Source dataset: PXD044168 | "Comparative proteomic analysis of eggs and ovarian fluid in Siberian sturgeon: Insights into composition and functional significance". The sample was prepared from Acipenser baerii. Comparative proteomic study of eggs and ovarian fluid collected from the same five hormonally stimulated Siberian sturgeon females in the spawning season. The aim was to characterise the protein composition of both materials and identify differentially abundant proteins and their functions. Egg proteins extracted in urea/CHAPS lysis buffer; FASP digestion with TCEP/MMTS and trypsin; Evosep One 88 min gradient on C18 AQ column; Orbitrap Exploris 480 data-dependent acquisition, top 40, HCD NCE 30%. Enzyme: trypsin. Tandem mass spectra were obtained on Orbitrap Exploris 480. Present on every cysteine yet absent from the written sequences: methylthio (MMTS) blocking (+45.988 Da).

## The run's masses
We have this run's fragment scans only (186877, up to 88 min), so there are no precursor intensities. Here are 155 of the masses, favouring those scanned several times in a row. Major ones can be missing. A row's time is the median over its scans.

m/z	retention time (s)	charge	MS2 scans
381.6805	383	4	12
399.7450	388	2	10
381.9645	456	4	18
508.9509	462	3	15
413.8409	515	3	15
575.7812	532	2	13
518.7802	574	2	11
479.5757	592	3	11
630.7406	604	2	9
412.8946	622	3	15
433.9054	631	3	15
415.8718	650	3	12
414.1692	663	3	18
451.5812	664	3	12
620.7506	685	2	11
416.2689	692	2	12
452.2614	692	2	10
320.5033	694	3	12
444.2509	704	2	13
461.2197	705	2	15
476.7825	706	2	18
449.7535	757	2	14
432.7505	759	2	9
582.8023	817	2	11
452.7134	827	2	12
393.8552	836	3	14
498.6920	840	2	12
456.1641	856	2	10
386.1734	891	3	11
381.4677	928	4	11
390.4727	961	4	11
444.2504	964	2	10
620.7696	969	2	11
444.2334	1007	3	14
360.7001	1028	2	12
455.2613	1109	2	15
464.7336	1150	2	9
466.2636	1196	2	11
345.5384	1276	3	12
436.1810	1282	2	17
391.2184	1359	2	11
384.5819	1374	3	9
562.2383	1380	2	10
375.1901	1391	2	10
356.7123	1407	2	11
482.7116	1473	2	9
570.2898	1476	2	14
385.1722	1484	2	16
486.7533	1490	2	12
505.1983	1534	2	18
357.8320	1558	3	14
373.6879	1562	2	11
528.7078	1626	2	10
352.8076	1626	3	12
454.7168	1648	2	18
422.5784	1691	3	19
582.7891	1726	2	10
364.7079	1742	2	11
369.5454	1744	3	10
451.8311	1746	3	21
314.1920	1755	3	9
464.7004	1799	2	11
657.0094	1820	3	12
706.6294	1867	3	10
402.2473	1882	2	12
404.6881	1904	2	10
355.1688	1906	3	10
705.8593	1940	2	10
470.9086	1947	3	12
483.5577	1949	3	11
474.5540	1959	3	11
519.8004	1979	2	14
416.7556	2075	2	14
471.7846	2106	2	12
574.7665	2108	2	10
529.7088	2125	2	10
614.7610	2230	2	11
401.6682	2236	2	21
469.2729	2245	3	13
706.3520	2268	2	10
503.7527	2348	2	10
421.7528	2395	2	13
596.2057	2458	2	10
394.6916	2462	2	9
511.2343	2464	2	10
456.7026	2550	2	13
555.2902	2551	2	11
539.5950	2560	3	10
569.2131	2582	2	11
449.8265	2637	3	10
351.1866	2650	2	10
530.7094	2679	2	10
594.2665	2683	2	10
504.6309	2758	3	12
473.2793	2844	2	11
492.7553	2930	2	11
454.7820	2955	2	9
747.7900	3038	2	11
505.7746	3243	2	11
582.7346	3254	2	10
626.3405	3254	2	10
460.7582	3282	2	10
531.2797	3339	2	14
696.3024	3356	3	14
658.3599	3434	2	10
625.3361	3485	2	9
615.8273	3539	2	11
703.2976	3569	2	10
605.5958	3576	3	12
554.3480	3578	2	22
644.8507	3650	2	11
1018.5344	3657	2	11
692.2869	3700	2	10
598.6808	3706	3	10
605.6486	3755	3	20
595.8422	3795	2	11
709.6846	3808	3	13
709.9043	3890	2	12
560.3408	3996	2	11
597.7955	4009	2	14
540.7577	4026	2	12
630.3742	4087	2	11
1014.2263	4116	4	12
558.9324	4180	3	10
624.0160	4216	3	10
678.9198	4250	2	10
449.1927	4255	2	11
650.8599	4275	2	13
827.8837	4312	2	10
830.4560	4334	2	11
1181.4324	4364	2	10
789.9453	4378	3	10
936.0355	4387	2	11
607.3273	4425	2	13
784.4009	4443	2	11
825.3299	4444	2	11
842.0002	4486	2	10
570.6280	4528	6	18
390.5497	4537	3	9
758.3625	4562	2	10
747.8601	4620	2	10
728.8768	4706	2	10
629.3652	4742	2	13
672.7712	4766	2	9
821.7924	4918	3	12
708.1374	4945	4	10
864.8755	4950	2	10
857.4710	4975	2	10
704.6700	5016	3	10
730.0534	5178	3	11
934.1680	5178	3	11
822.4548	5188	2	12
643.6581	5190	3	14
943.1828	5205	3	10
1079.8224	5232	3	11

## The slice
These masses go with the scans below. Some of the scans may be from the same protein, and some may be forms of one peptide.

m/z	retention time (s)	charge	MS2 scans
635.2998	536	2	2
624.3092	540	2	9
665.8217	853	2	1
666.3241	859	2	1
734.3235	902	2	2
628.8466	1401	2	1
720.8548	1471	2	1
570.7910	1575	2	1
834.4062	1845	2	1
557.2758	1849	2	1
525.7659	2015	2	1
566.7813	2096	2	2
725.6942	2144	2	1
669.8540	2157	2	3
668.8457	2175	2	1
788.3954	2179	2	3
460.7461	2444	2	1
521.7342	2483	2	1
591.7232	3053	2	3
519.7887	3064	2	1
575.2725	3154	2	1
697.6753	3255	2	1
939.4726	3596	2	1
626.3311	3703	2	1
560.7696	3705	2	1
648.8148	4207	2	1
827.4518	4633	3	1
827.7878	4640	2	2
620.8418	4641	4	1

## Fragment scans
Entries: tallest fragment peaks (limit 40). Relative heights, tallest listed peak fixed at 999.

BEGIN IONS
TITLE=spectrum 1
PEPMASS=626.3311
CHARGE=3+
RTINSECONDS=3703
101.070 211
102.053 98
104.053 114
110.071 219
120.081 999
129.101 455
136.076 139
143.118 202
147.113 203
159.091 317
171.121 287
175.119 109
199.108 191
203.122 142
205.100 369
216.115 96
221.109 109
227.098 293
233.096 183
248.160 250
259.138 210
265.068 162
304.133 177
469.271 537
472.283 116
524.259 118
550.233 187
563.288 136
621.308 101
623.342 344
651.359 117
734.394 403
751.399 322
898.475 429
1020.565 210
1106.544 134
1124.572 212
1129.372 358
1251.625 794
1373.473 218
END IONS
Possible identities:
1. LPHGVFTPEFQEFVTK picked at isotope +1 0.90
Source protein: Dual specificity mitogen-activated protein kinase kinase 2 (MAP2K2, A0AAD8CK23, Acipenser oxyrinchus)
Assignments:
Imm-Q: 101.070
Imm-H: 110.071
Imm-F: 120.081
y1-H2O: 129.101
y1: 147.113
y2: 248.160
b10++: 563.288
y5: 623.342
b6: 651.359
b7-H2O: 734.394
y6: 751.399
y7: 898.475
y9-H2O: 1106.544
y9: 1124.572

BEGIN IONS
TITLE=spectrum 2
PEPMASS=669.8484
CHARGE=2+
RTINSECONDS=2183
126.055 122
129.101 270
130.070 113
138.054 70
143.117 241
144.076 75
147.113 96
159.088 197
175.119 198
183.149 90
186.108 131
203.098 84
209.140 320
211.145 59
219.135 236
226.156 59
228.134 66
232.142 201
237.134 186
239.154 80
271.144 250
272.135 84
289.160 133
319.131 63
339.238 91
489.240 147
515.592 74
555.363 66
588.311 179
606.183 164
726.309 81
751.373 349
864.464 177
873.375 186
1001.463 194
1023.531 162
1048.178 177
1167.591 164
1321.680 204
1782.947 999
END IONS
Possible identities:
1. GLGSGTLYVAENR picked at isotope +2 0.99
Source protein: Methylosome subunit pICln (CLNS1A, A0AAD8CHI4, Acipenser oxyrinchus)
Assignments:
a2: 143.117
y1: 175.119
b3: 228.134
y2-NH3: 272.135
y2: 289.160
y4: 489.240
y5: 588.311
y6: 751.373
y7: 864.464

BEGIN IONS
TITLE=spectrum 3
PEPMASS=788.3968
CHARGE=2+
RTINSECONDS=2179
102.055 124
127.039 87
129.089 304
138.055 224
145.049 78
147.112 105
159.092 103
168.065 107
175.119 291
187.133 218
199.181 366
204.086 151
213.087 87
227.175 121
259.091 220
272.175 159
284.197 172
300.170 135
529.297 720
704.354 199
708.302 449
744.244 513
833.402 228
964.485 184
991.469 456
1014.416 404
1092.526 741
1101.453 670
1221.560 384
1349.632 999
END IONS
Possible identities:
1. ILGAETSAELEETGR 0.99
Source protein: ATP synthase subunit alpha (EOD39_13299, A0A662YQQ6, Acipenser ruthenus)
Assignments:
Imm-E: 102.055
y1: 175.119
a2: 199.181
b2: 227.175
EE internal: 259.091
b3: 284.197
y6: 704.354
y7: 833.402
y9: 991.469
y10: 1092.526
y11: 1221.560
y13: 1349.632

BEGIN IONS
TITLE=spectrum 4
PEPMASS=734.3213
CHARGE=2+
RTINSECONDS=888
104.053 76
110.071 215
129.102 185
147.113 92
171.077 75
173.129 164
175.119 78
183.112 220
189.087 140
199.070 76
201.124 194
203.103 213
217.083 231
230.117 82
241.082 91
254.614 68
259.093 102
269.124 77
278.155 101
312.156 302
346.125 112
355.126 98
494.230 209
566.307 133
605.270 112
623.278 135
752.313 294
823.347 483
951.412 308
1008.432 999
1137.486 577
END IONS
Possible identities:
1. LSEEGGAAEESEMK picked at isotope +1 0.99
Source protein: Methylosome subunit pICln (CLNS1A, A0AAD8CHI4, Acipenser oxyrinchus)
Assignments:
Imm-M: 104.053
y1-H2O: 129.102
y1: 147.113
a2: 173.129
b2-H2O: 183.112
SE-CO internal: 189.087
SE-H2O internal: 199.070
b2: 201.124
SE internal: 217.083
EE-H2O internal: 241.082
EE internal: 259.093
y2: 278.155
b3-H2O: 312.156
SEE internal: 346.125
y4: 494.230
y5-H2O: 605.270
y5: 623.278
y6: 752.313
y7: 823.347
y9: 951.412
y10: 1008.432
y11: 1137.486

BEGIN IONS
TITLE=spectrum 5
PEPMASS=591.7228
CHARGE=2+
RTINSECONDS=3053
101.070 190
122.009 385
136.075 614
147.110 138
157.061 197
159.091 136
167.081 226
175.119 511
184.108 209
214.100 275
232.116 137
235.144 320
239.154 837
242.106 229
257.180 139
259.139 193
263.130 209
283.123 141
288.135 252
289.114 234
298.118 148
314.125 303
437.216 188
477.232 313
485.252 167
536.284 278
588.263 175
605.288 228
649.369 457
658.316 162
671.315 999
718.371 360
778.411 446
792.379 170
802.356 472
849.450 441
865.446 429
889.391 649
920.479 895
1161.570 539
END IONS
Possible identities:
1. SGCSMGEYFR 0.99
Source protein: ATP synthase subunit alpha (EOD39_13299, A0A662YQQ6, Acipenser ruthenus)
Assignments:
Imm-Y: 136.075
y1: 175.119
y3: 485.252
y5: 671.315
y6: 802.356
y7: 889.391

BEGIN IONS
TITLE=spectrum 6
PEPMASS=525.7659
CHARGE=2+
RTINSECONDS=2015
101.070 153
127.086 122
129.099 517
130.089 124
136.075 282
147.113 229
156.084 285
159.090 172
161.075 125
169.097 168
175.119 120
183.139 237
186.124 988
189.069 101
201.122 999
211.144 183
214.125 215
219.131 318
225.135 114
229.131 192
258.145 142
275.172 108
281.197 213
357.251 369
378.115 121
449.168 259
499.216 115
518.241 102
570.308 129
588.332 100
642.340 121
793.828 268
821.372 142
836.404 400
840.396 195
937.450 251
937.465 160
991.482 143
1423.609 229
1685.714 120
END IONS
Possible identities:
1. IPDFSGTWK 0.55
Assignments:
y1: 147.113
Imm-W: 159.090
b2: 211.144
y7: 840.396
y8: 937.450

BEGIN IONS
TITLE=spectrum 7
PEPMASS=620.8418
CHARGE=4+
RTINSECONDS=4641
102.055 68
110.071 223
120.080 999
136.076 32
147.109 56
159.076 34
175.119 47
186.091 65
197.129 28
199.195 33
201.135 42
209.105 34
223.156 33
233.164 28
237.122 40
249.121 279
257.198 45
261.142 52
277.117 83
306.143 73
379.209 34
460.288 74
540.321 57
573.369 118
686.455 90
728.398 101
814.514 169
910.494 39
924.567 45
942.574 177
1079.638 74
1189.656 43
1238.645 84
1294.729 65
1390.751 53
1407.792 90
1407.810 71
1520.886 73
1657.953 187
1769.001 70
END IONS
Possible identities:
1. FESAFLQHILSQHQQLLATIR 0.99
Source protein: ATP synthase subunit alpha (EOD39_13299, A0A662YQQ6, Acipenser ruthenus)
Assignments:
Imm-E: 102.055
Imm-H: 110.071
Imm-F: 120.080
SA internal: 159.076
y1: 175.119
a2: 249.121
b2: 277.117
SAF internal: 306.143
LQH internal: 379.209
y4: 460.288
y9++: 540.321
y5: 573.369
y6: 686.455
y7: 814.514
y8-H2O: 924.567
y8: 942.574
y9: 1079.638
y11: 1294.729
y12: 1407.810
y13: 1520.886
y14: 1657.953

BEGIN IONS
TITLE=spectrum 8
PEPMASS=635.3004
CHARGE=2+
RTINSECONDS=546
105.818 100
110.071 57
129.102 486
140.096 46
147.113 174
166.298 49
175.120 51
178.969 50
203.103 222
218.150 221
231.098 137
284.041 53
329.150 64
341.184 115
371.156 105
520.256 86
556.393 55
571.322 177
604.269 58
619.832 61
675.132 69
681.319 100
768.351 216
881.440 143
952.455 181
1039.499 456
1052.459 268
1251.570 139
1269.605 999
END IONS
Possible identities:
1. TESAISPQTDAK + a sodium ion in place of a proton (+21.982 Da) (site open) 0.90
Source protein: ATP synthase subunit alpha (EOD39_13299, A0A662YQQ6, Acipenser ruthenus)
Assignments:
y1-H2O: 129.102
y1: 147.113
a2: 203.103
y2: 218.150
b2: 231.098
b4-H2O: 371.156
y10++: 520.256
y6: 681.319
y7: 768.351
y8: 881.440
y10: 1039.499
b10: 1052.459

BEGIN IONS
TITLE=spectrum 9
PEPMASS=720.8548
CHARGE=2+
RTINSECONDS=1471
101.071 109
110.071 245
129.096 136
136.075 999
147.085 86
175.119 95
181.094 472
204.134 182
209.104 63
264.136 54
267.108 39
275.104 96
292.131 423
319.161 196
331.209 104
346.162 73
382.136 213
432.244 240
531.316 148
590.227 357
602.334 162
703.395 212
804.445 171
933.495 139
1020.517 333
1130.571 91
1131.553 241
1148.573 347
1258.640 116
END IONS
Possible identities:
1. YQQSETTAVLDGK picked at isotope +1 0.99
Source protein: Methylosome subunit pICln (CLNS1A, A0AAD8CHI4, Acipenser oxyrinchus)
Assignments:
Imm-Q: 101.071
Imm-Y: 136.075
y2: 204.134
a2: 264.136
b2-NH3: 275.104
b2: 292.131
y3: 319.161
y4: 432.244
y5: 531.316
y7: 703.395
y8: 804.445
y9: 933.495
y10: 1020.517
y11-H2O: 1130.571
y11-NH3: 1131.553
y11: 1148.573
y12-H2O: 1258.640

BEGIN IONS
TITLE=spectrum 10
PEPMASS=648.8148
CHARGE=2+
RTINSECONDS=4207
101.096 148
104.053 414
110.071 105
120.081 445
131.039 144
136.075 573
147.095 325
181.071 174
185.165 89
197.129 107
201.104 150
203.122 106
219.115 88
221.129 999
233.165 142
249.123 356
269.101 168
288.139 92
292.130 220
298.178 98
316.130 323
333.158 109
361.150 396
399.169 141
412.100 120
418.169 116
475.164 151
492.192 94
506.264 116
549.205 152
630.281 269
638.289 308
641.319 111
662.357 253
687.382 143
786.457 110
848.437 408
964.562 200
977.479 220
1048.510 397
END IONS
Possible identities:
1. TFAEWGVDMLK 0.99
Source protein: Alpha-galactosidase (EOD39_0192, A0A444UBA4, Acipenser ruthenus)
Assignments:
Imm-M: 104.053
Imm-F: 120.081
a2: 221.129
b2: 249.123
y4: 506.264
y6: 662.357
y7: 848.437
y8: 977.479
y9: 1048.510

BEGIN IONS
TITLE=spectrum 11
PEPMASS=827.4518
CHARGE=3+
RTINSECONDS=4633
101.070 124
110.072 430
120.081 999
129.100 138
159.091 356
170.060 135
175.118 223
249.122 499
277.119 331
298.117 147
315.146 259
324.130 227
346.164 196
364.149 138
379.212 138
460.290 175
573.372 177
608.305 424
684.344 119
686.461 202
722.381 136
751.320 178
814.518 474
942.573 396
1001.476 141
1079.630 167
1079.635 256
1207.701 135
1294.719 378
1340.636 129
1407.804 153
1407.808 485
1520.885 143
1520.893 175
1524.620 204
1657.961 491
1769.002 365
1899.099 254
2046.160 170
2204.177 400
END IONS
Same neutral mass as scan 7, in a different charge state and at about the same time. Recurring here: scan 7's y6, y7, y8, y9, y11, y12, y13 and y14.
Possible identities:
1. FESAFLQHILSQHQQLLATIR 0.99
Source protein: ATP synthase subunit alpha (EOD39_13299, A0A662YQQ6, Acipenser ruthenus)
Assignments:
Imm-Q: 101.070
Imm-H: 110.072
Imm-F: 120.081
y1: 175.118
a2: 249.122
b2: 277.119
b3: 364.149
LQH internal: 379.212
y4: 460.290
y5: 573.372
y6: 686.461
y7: 814.518
y8: 942.573
y9: 1079.630
y10: 1207.701
y11: 1294.719
y12: 1407.808
y13: 1520.893
y14: 1657.961
y15-NH3: 1769.002
y16: 1899.099
y17: 2046.160

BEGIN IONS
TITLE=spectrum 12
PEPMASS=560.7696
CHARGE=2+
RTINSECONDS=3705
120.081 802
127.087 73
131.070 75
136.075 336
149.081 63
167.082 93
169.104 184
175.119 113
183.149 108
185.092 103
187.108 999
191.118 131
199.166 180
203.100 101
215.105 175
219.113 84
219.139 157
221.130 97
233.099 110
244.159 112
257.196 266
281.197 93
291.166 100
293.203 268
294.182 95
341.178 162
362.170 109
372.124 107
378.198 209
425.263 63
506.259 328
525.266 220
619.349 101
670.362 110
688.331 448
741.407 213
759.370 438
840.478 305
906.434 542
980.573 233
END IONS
Possible identities:
1. DVFAYFSGSK 0.99
Source protein: Thioredoxin domain-containing protein 17 (EOD39_17191, A0A444V407, Acipenser ruthenus)
Assignments:
Imm-F: 120.081
Imm-Y: 136.075
a2: 187.108
FA-CO internal: 191.118
b2: 215.105
FA internal: 219.113
y3: 291.166
b3: 362.170
y4: 378.198
y5: 525.266
y6: 688.331
y7: 759.370
y8: 906.434

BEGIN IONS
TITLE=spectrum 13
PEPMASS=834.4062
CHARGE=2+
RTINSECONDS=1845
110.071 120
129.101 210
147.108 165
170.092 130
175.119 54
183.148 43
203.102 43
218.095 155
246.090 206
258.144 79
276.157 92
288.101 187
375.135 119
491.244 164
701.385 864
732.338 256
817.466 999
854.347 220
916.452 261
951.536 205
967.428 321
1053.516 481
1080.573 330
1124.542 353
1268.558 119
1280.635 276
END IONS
Possible identities:
1. NMENVEHLPLSQEK 0.99
Source protein: Proteasome subunit beta type-1-A (EOD39_11251, A0A444UPJ2, Acipenser ruthenus)
Assignments:
Imm-H: 110.071
y1-H2O: 129.101
a2: 218.095
b2: 246.090
y2-H2O: 258.144
y2: 276.157
b3: 375.135
y4: 491.244
y6: 701.385
b7: 854.347
y8: 951.536
b8: 967.428
y9: 1080.573

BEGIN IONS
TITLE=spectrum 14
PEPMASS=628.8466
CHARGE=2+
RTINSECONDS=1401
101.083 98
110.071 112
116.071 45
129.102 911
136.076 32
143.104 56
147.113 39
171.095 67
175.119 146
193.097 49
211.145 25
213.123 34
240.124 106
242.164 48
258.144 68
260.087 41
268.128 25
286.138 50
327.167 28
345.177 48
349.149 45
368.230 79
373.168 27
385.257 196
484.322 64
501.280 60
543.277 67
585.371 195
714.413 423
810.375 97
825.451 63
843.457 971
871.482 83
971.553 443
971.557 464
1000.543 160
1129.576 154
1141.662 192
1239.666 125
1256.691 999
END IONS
Possible identities:
1. DGIKEETVPLR 0.99
Source protein: Proteasome subunit beta type-1-A (EOD39_11251, A0A444UPJ2, Acipenser ruthenus)
Assignments:
y1: 175.119
PL internal: 211.145
a3: 258.144
b3-H2O: 268.128
b3: 286.138
y3-NH3: 368.230
y3: 385.257
y4: 484.322
b5: 543.277
y5: 585.371
y6: 714.413
y7-H2O: 825.451
y7: 843.457
y8: 971.553
y10: 1141.662
parent: 1256.691

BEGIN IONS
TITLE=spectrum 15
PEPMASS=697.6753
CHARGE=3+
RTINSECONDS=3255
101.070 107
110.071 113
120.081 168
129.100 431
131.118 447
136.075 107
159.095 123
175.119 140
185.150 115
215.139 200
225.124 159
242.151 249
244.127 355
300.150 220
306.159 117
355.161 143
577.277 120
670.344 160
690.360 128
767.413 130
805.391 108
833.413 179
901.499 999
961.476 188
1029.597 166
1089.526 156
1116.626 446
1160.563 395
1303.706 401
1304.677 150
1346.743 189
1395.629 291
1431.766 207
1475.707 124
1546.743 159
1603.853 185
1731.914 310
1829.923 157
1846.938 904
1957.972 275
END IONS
Possible identities:
1. LEGMLAESVAQQYHMAGVR picked at isotope +1 0.99
Source protein: Methylosome subunit pICln (CLNS1A, A0AAD8CHI4, Acipenser oxyrinchus)
Assignments:
Imm-Q: 101.070
Imm-H: 110.071
Imm-Y: 136.075
y1: 175.119
a2: 215.139
b2-H2O: 225.124
y6: 670.344
y7: 833.413
y8: 961.476
y9: 1089.526
y10: 1160.563
y13: 1475.707
y14: 1546.743

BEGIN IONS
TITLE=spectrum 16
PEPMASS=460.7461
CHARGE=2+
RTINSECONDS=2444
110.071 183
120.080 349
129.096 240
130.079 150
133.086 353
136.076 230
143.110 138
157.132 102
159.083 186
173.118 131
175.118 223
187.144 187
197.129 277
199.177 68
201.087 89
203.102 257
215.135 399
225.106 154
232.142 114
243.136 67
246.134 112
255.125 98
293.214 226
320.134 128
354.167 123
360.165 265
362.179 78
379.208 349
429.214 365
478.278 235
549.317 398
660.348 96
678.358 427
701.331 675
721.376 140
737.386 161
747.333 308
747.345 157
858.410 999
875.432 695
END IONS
Possible identities:
1. ELEAVFGR 0.99
Source protein: Dual specificity mitogen-activated protein kinase kinase 2 (MAP2K2, A0AAD8CK23, Acipenser oxyrinchus)
Assignments:
Imm-F: 120.080
y1: 175.118
a2: 215.135
y2: 232.142
b2: 243.136
b3-H2O: 354.167
y3-NH3: 362.179
y3: 379.208
y4: 478.278
y5: 549.317
y6-H2O: 660.348
y6: 678.358

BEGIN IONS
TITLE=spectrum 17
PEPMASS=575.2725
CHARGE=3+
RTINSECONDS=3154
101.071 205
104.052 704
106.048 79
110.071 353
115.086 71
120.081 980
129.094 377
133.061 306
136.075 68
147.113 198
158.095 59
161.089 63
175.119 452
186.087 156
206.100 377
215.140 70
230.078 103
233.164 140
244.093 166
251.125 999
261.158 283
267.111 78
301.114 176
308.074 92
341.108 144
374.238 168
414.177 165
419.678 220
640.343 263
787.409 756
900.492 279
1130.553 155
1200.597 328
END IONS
Possible identities:
1. MFDQGGDAIFEHLNK picked at isotope +2 0.99
Source protein: Complex III subunit 9 (UQCR10, A0AAD8D2T6, Acipenser oxyrinchus)
Assignments:
Imm-Q: 101.071
Imm-M: 104.052
Imm-H: 110.071
Imm-F: 120.081
y1: 147.113
QG internal: 186.087
GGD internal: 230.078
DQ internal: 244.093
a2: 251.125
y2: 261.158
EH internal: 267.111
DQG internal: 301.114
y3: 374.238
FEH internal: 414.177
y5: 640.343
y6: 787.409
y7: 900.492
y11: 1200.597

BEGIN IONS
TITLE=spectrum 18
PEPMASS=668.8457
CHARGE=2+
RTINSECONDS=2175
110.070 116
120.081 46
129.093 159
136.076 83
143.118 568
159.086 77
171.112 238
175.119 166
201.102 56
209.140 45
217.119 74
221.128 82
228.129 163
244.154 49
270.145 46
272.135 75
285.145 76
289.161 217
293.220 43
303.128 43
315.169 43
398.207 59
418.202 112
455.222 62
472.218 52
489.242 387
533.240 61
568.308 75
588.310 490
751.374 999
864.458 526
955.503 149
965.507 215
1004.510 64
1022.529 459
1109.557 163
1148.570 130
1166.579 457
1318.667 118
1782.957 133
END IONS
Possible identities:
1. GLGSGTLYVAENR 0.99
Source protein: Methylosome subunit pICln (CLNS1A, A0AAD8CHI4, Acipenser oxyrinchus)
Assignments:
Imm-Y: 136.076
a2: 143.118
b2: 171.112
y1: 175.119
y2-NH3: 272.135
y2: 289.161
GSGT internal: 303.128
b4: 315.169
y3: 418.202
b6-H2O: 455.222
y4-NH3: 472.218
y4: 489.242
b7-H2O: 568.308
y5: 588.310
y6: 751.374
y7: 864.458
y8: 965.507
y9-H2O: 1004.510
y9: 1022.529
y10: 1109.557
y11-H2O: 1148.570
y11: 1166.579

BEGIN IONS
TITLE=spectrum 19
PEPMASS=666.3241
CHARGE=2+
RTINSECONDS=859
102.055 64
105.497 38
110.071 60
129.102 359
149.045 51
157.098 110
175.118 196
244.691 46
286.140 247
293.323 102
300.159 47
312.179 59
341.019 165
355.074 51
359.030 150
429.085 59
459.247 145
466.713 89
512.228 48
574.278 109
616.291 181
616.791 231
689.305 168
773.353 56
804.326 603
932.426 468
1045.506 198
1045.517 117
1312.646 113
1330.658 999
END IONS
Possible identities:
1. VGELKDDDFHR picked at isotope +1 0.99
Source protein: Dual specificity mitogen-activated protein kinase kinase 2 (MAP2K2, A0AAD8CK23, Acipenser oxyrinchus)
Assignments:
Imm-E: 102.055
Imm-H: 110.071
a2: 129.102
b2: 157.098
y1: 175.118
b3: 286.140
GEL internal: 300.159
y2: 312.179
y3: 459.247
y7++: 466.713
y4: 574.278
y10++: 616.291
y10++ 13C: 616.791
y5: 689.305
y6: 804.326
y7: 932.426
y8: 1045.506

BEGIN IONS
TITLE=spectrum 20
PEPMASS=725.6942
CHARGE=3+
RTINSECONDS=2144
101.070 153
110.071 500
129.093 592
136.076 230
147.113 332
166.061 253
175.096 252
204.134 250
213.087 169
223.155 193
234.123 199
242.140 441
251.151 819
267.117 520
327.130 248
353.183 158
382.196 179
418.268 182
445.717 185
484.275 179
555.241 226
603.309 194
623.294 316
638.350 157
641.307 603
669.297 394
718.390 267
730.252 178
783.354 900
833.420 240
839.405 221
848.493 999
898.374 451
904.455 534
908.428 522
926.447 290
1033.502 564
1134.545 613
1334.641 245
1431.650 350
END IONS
Possible identities:
1. LHMGTTPTSLTEADYHTLGK picked at isotope +2 0.99
Source protein: Vacuolar protein sorting-associated protein 4B (EOD39_7736, A0A444U637, Acipenser ruthenus)
Assignments:
Imm-H: 110.071
Imm-Y: 136.076
y1: 147.113
y2: 204.134
a2: 223.155
b2: 251.151
b3: 382.196
y4: 418.268
b6-H2O: 623.294
b6: 641.307
y6: 718.390
y7: 833.420
b8: 839.405
y8: 904.455
b9-H2O: 908.428
b9: 926.447
y9: 1033.502
y10: 1134.545
y12: 1334.641

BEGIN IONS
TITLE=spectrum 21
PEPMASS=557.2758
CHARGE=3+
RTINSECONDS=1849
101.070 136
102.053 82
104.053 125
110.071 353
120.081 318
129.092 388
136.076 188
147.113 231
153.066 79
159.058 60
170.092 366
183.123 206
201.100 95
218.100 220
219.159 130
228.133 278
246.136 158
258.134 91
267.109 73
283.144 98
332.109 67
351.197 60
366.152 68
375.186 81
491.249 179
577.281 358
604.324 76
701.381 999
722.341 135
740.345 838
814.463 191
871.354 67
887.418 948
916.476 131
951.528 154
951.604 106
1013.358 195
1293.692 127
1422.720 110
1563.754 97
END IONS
Possible identities:
1. NMENVEHLPLSQEK picked at isotope +2 0.99
Source protein: Proteasome subunit beta type-1-A (EOD39_11251, A0A444UPJ2, Acipenser ruthenus)
Assignments:
Imm-Q: 101.070
Imm-M: 104.053
Imm-H: 110.071
y1: 147.113
y6++: 351.197
y4: 491.249
y5: 604.324
y6: 701.381
y7: 814.463
y8: 951.528
y11: 1293.692
y12: 1422.720

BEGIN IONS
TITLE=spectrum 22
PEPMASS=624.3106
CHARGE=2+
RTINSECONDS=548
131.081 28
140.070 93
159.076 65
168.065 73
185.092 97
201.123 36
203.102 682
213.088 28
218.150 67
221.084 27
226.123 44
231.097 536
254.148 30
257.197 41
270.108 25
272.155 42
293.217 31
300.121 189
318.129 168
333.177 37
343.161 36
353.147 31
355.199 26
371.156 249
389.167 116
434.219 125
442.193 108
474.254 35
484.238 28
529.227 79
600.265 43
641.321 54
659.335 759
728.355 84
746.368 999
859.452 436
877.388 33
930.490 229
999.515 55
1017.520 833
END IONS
Relative to scan 8, the neutral mass is about 21.98 Da lighter. Recurring here: scan 8's b2 and y2. Shifted by that mass: that scan's y6 to 659.335, y7 to 746.368, y8 to 859.452, y10 to 1017.520.
Possible identities:
1. TESAISPQTDAK 0.99
Source protein: ATP synthase subunit alpha (EOD39_13299, A0A662YQQ6, Acipenser ruthenus)
Assignments:
SA-CO internal: 131.081
SA internal: 159.076
SP internal: 185.092
y2-NH3: 201.123
a2: 203.102
b2-H2O: 213.088
y2: 218.150
b2: 231.097
b3-H2O: 300.121
b3: 318.129
y3: 333.177
b4-H2O: 371.156
b4: 389.167
PQTD internal: 442.193
b5-H2O: 484.238
y6-H2O: 641.321
y6: 659.335
y7-H2O: 728.355
y7: 746.368
y8: 859.452
y9: 930.490
y10-H2O: 999.515
y10: 1017.520

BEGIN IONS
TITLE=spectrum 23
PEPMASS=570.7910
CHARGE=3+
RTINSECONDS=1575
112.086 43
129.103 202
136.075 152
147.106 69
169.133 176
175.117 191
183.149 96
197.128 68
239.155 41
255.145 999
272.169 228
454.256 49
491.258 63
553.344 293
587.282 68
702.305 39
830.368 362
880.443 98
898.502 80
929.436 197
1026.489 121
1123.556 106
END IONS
Possible identities: unknown

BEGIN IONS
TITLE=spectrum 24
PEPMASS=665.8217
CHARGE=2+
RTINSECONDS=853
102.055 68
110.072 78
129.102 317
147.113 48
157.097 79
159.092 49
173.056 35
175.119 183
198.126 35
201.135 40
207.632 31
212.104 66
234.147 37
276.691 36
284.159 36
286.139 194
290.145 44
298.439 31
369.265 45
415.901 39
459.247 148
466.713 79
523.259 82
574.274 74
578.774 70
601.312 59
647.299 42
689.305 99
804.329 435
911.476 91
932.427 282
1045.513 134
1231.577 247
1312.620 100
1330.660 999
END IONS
Possible identities:
1. VGELKDDDFHR 0.99
Source protein: Dual specificity mitogen-activated protein kinase kinase 2 (MAP2K2, A0AAD8CK23, Acipenser oxyrinchus)
Assignments:
Imm-E: 102.055
Imm-H: 110.072
a2: 129.102
b2: 157.097
y1: 175.119
b3: 286.139
y3: 459.247
y7++: 466.713
y8++: 523.259
y4: 574.274
b10++: 578.774
y5: 689.305
y6: 804.329
y7: 932.427
y8: 1045.513
y10: 1231.577

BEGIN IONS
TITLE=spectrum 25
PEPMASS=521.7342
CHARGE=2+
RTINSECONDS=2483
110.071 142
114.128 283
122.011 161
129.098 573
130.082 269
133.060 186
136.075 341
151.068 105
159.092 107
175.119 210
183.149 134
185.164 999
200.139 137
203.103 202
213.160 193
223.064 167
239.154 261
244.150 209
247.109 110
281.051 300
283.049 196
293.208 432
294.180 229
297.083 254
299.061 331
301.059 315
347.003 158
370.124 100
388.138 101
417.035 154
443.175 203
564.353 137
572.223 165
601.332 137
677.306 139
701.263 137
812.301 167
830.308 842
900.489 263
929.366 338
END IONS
Possible identities:
1. LVEEECFK 0.99
Source protein: Thioredoxin domain-containing protein 17 (EOD39_17191, A0A444V407, Acipenser ruthenus)
Assignments:
a2: 185.164
b2: 213.160
y2: 294.180
EEE-H2O internal: 370.124
EEE internal: 388.138
y3: 443.175
y4: 572.223
y5: 701.263
y6-H2O: 812.301
y6: 830.308
y7: 929.366

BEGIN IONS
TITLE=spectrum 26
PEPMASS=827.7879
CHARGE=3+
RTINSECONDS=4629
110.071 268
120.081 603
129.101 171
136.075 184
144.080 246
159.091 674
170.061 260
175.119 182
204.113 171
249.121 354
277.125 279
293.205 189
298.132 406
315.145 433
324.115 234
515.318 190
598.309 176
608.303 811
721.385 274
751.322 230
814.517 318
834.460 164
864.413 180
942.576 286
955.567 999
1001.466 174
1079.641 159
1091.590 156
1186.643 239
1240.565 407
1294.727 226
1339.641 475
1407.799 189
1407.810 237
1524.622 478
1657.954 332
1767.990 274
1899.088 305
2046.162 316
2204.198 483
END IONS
Possible identities:
1. FESAFLQHILSQHQQLLATIR picked at isotope +1 0.99
Source protein: ATP synthase subunit alpha (EOD39_13299, A0A662YQQ6, Acipenser ruthenus)
Assignments:
Imm-H: 110.071
Imm-F: 120.081
y1: 175.119
a2: 249.121
y7: 814.517
y8: 942.576
y9: 1079.641
b10: 1186.643
y11: 1294.727
y12: 1407.810
y14: 1657.954
y15-H2O: 1767.990
y16: 1899.088
y17: 2046.162

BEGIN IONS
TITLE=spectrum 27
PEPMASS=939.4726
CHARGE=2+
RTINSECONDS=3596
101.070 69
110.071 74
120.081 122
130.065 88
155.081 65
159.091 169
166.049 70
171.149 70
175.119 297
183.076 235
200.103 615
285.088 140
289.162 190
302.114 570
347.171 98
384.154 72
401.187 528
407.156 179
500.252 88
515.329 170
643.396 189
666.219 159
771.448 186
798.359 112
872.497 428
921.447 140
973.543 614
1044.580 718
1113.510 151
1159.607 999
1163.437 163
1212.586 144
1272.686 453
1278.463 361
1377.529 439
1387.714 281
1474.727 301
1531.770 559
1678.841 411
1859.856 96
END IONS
Possible identities:
1. AQFGSDLDATTQQLLNR 0.99
Source protein: ATP synthase subunit alpha (EOD39_13299, A0A662YQQ6, Acipenser ruthenus)
Assignments:
Imm-Q: 101.070
Imm-F: 120.081
y1: 175.119
b2-NH3: 183.076
b2: 200.103
y2: 289.162
b3: 347.171
FGSD internal: 407.156
y4: 515.329
y6: 771.448
y7: 872.497
y8: 973.543
y9: 1044.580
y10: 1159.607
y11: 1272.686
y12: 1387.714
y14: 1531.770
y15: 1678.841

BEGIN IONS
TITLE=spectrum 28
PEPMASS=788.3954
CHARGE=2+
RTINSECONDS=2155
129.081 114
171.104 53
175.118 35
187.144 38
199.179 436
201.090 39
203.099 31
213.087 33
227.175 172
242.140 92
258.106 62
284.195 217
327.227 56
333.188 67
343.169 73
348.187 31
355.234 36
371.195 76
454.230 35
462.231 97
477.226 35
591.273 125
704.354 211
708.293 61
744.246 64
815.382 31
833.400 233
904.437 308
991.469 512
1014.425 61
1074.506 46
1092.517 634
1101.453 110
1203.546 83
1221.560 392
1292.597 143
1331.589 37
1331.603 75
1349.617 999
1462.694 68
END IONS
Same precursor as scan 3 and at about the same time. Recurring here: that scan's b3, y1, y6, y7, y9, y10, y11 and y13.
Possible identities:
1. ILGAETSAELEETGR 0.99
Source protein: ATP synthase subunit alpha (EOD39_13299, A0A662YQQ6, Acipenser ruthenus)
Assignments:
y1: 175.118
a2: 199.179
b2: 227.175
GAE internal: 258.106
b3: 284.195
y3: 333.188
b4: 355.234
LGAE internal: 371.195
y4: 462.231
y5: 591.273
y6: 704.354
y7-H2O: 815.382
y7: 833.400
y8: 904.437
y9: 991.469
y10-H2O: 1074.506
y10: 1092.517
y11-H2O: 1203.546
y11: 1221.560
y12: 1292.597
y13-H2O: 1331.603
y13: 1349.617
y14: 1462.694

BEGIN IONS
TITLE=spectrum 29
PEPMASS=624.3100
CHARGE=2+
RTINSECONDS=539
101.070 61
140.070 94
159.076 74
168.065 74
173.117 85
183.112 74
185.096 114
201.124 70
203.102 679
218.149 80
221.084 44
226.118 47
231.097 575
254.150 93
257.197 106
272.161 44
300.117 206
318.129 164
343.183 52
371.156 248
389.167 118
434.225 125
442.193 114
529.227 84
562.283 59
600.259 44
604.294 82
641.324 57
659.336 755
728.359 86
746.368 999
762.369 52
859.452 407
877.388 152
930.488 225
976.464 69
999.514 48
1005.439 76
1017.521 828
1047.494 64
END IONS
Same precursor as scan 22 and at about the same time. Recurring here: that scan's b3, b4, y2, y6, y7, y8, y9 and y10.
Possible identities:
1. TESAISPQTDAK 0.99
Source protein: ATP synthase subunit alpha (EOD39_13299, A0A662YQQ6, Acipenser ruthenus)
Assignments:
Imm-Q: 101.070
SA internal: 159.076
y2-NH3: 201.124
a2: 203.102
y2: 218.149
PQ internal: 226.118
b2: 231.097
SAI-H2O internal: 254.150
SAI internal: 272.161
b3-H2O: 300.117
b3: 318.129
b4-H2O: 371.156
b4: 389.167
y4: 434.225
PQTD internal: 442.193
y5: 562.283
y6-H2O: 641.324
y6: 659.336
y7-H2O: 728.359
y7: 746.368
y8: 859.452
y9: 930.488
y10-H2O: 999.514
y10: 1017.521

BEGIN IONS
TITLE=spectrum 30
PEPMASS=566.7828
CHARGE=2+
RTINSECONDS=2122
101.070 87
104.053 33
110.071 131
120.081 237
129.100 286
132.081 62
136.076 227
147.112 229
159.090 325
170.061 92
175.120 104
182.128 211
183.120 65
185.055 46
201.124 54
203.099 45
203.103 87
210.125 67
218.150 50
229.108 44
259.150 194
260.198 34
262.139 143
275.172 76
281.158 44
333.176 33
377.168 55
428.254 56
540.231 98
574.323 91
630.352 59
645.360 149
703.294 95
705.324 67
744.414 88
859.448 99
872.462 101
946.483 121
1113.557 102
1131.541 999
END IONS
Possible identities:
1. WSDVAGLEGAK 0.99
Source protein: Vacuolar protein sorting-associated protein 4B (EOD39_7736, A0A444U637, Acipenser ruthenus)
Assignments:
y1-H2O: 129.100
y1: 147.112
Imm-W: 159.090
y2-NH3: 201.124
y2: 218.150
y5++: 259.150
y3: 275.172
y6: 574.323
y7: 645.360
y8: 744.414
y9: 859.448
y10: 946.483

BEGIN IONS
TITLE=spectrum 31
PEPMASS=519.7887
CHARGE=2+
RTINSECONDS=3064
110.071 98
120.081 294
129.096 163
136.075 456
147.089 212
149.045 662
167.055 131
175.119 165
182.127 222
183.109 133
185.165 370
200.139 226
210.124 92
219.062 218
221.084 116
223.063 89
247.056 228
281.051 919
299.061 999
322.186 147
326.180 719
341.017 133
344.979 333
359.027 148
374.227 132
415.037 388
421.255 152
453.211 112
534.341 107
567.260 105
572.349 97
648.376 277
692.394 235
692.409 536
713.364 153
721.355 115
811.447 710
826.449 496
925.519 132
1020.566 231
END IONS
Possible identities:
1. QVYNLVFR 0.99
Source protein: Complex III subunit 9 (UQCR10, A0AAD8D2T6, Acipenser oxyrinchus)
Assignments:
Imm-F: 120.081
Imm-Y: 136.075
y1: 175.119
a2: 200.139
b2-H2O: 210.124
y2: 322.186
y3: 421.255
y4: 534.341
y5: 648.376
y6: 811.447

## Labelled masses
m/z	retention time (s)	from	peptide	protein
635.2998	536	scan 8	TESAISPQTDAK with a sodium ion in place of a proton (+21.982 Da); the site is not settled	ATP synthase subunit alpha (A0A662YQQ6)
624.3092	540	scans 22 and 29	TESAISPQTDAK	ATP synthase subunit alpha (A0A662YQQ6)
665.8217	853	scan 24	VGELKDDDFHR	MAP2K2
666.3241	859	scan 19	VGELKDDDFHR picked at isotope +1	MAP2K2
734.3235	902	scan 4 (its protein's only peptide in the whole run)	LSEEGGAAEESEMK picked at isotope +1	CLNS1A (rests on one peptide)
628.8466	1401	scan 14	DGIKEETVPLR	Proteasome subunit beta type-1-A (A0A444UPJ2)
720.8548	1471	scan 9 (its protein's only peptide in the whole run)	YQQSETTAVLDGK picked at isotope +1	CLNS1A (rests on one peptide)
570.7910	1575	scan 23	unassigned	-
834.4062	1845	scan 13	NMENVEHLPLSQEK	Proteasome subunit beta type-1-A (A0A444UPJ2)
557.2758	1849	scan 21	NMENVEHLPLSQEK picked at isotope +2	Proteasome subunit beta type-1-A (A0A444UPJ2)
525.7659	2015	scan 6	IPDFSGTWK (uncertain)	-
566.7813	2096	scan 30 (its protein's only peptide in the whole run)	WSDVAGLEGAK	Vacuolar protein sorting-associated protein 4B (A0A444U637) (rests on one peptide)
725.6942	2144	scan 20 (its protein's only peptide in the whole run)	LHMGTTPTSLTEADYHTLGK picked at isotope +2	Vacuolar protein sorting-associated protein 4B (A0A444U637) (rests on one peptide)
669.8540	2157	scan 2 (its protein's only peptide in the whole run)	GLGSGTLYVAENR picked at isotope +2	CLNS1A (rests on one peptide)
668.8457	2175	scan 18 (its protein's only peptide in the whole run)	GLGSGTLYVAENR	CLNS1A (rests on one peptide)
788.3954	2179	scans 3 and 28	ILGAETSAELEETGR	ATP synthase subunit alpha (A0A662YQQ6)
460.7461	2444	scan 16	ELEAVFGR	MAP2K2
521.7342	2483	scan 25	LVEEECFK	Thioredoxin domain-containing protein 17 (A0A444V407)
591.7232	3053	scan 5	SGCSMGEYFR	ATP synthase subunit alpha (A0A662YQQ6)
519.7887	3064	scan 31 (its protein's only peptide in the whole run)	QVYNLVFR	UQCR10 (rests on one peptide)
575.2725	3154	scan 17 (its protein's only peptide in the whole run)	MFDQGGDAIFEHLNK picked at isotope +2	UQCR10 (rests on one peptide)
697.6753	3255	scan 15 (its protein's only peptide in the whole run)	LEGMLAESVAQQYHMAGVR picked at isotope +1	CLNS1A (rests on one peptide)
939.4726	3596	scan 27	AQFGSDLDATTQQLLNR	ATP synthase subunit alpha (A0A662YQQ6)
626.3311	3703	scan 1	LPHGVFTPEFQEFVTK picked at isotope +1	MAP2K2
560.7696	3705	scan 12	DVFAYFSGSK	Thioredoxin domain-containing protein 17 (A0A444V407)
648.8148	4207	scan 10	TFAEWGVDMLK	Alpha-galactosidase (A0A444UBA4)
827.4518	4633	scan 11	FESAFLQHILSQHQQLLATIR	ATP synthase subunit alpha (A0A662YQQ6)
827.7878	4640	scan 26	FESAFLQHILSQHQQLLATIR picked at isotope +1	ATP synthase subunit alpha (A0A662YQQ6)
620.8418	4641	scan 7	FESAFLQHILSQHQQLLATIR	ATP synthase subunit alpha (A0A662YQQ6)

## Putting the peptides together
- Scans 1, 16, 19 and 24: 3 peptides of Dual specificity mitogen-activated protein kinase kinase 2 (MAP2K2, A0AAD8CK23, Acipenser oxyrinchus). These scans cover residues 66-76, 276-283 and 335-350 of its 402 residues.
- Scans 2, 4, 9, 15 and 18: 4 peptides of Methylosome subunit pICln (CLNS1A, A0AAD8CHI4, Acipenser oxyrinchus). These scans cover residues 29-54, 96-109 and 206-224 of its 256 residues.
- Scans 3, 5, 7, 8, 11, 22, 26, 27, 28 and 29: 5 peptides of ATP synthase subunit alpha (EOD39_13299, A0A662YQQ6, Acipenser ruthenus). These scans cover residues 59-73, 292-301, 447-463 and 507-539 of its 553 residues.
- Scans 12 and 25: 2 peptides of Thioredoxin domain-containing protein 17 (EOD39_17191, A0A444V407, Acipenser ruthenus). These scans cover residues 27-36 and 106-113 of its 124 residues.
- Scans 13, 14 and 21: 2 peptides of Proteasome subunit beta type-1-A (EOD39_11251, A0A444UPJ2, Acipenser ruthenus). These scans cover residues 84-97 and 128-138 of its 140 residues.
- Scans 17 and 31: 2 peptides of Complex III subunit 9 (UQCR10, A0AAD8D2T6, Acipenser oxyrinchus). These scans cover residues 6-13 and 32-46 of its 63 residues.
- Scans 20 and 30: 2 peptides of Vacuolar protein sorting-associated protein 4B (EOD39_7736, A0A444U637, Acipenser ruthenus). These scans cover residues 126-136 and 305-324 of its 772 residues.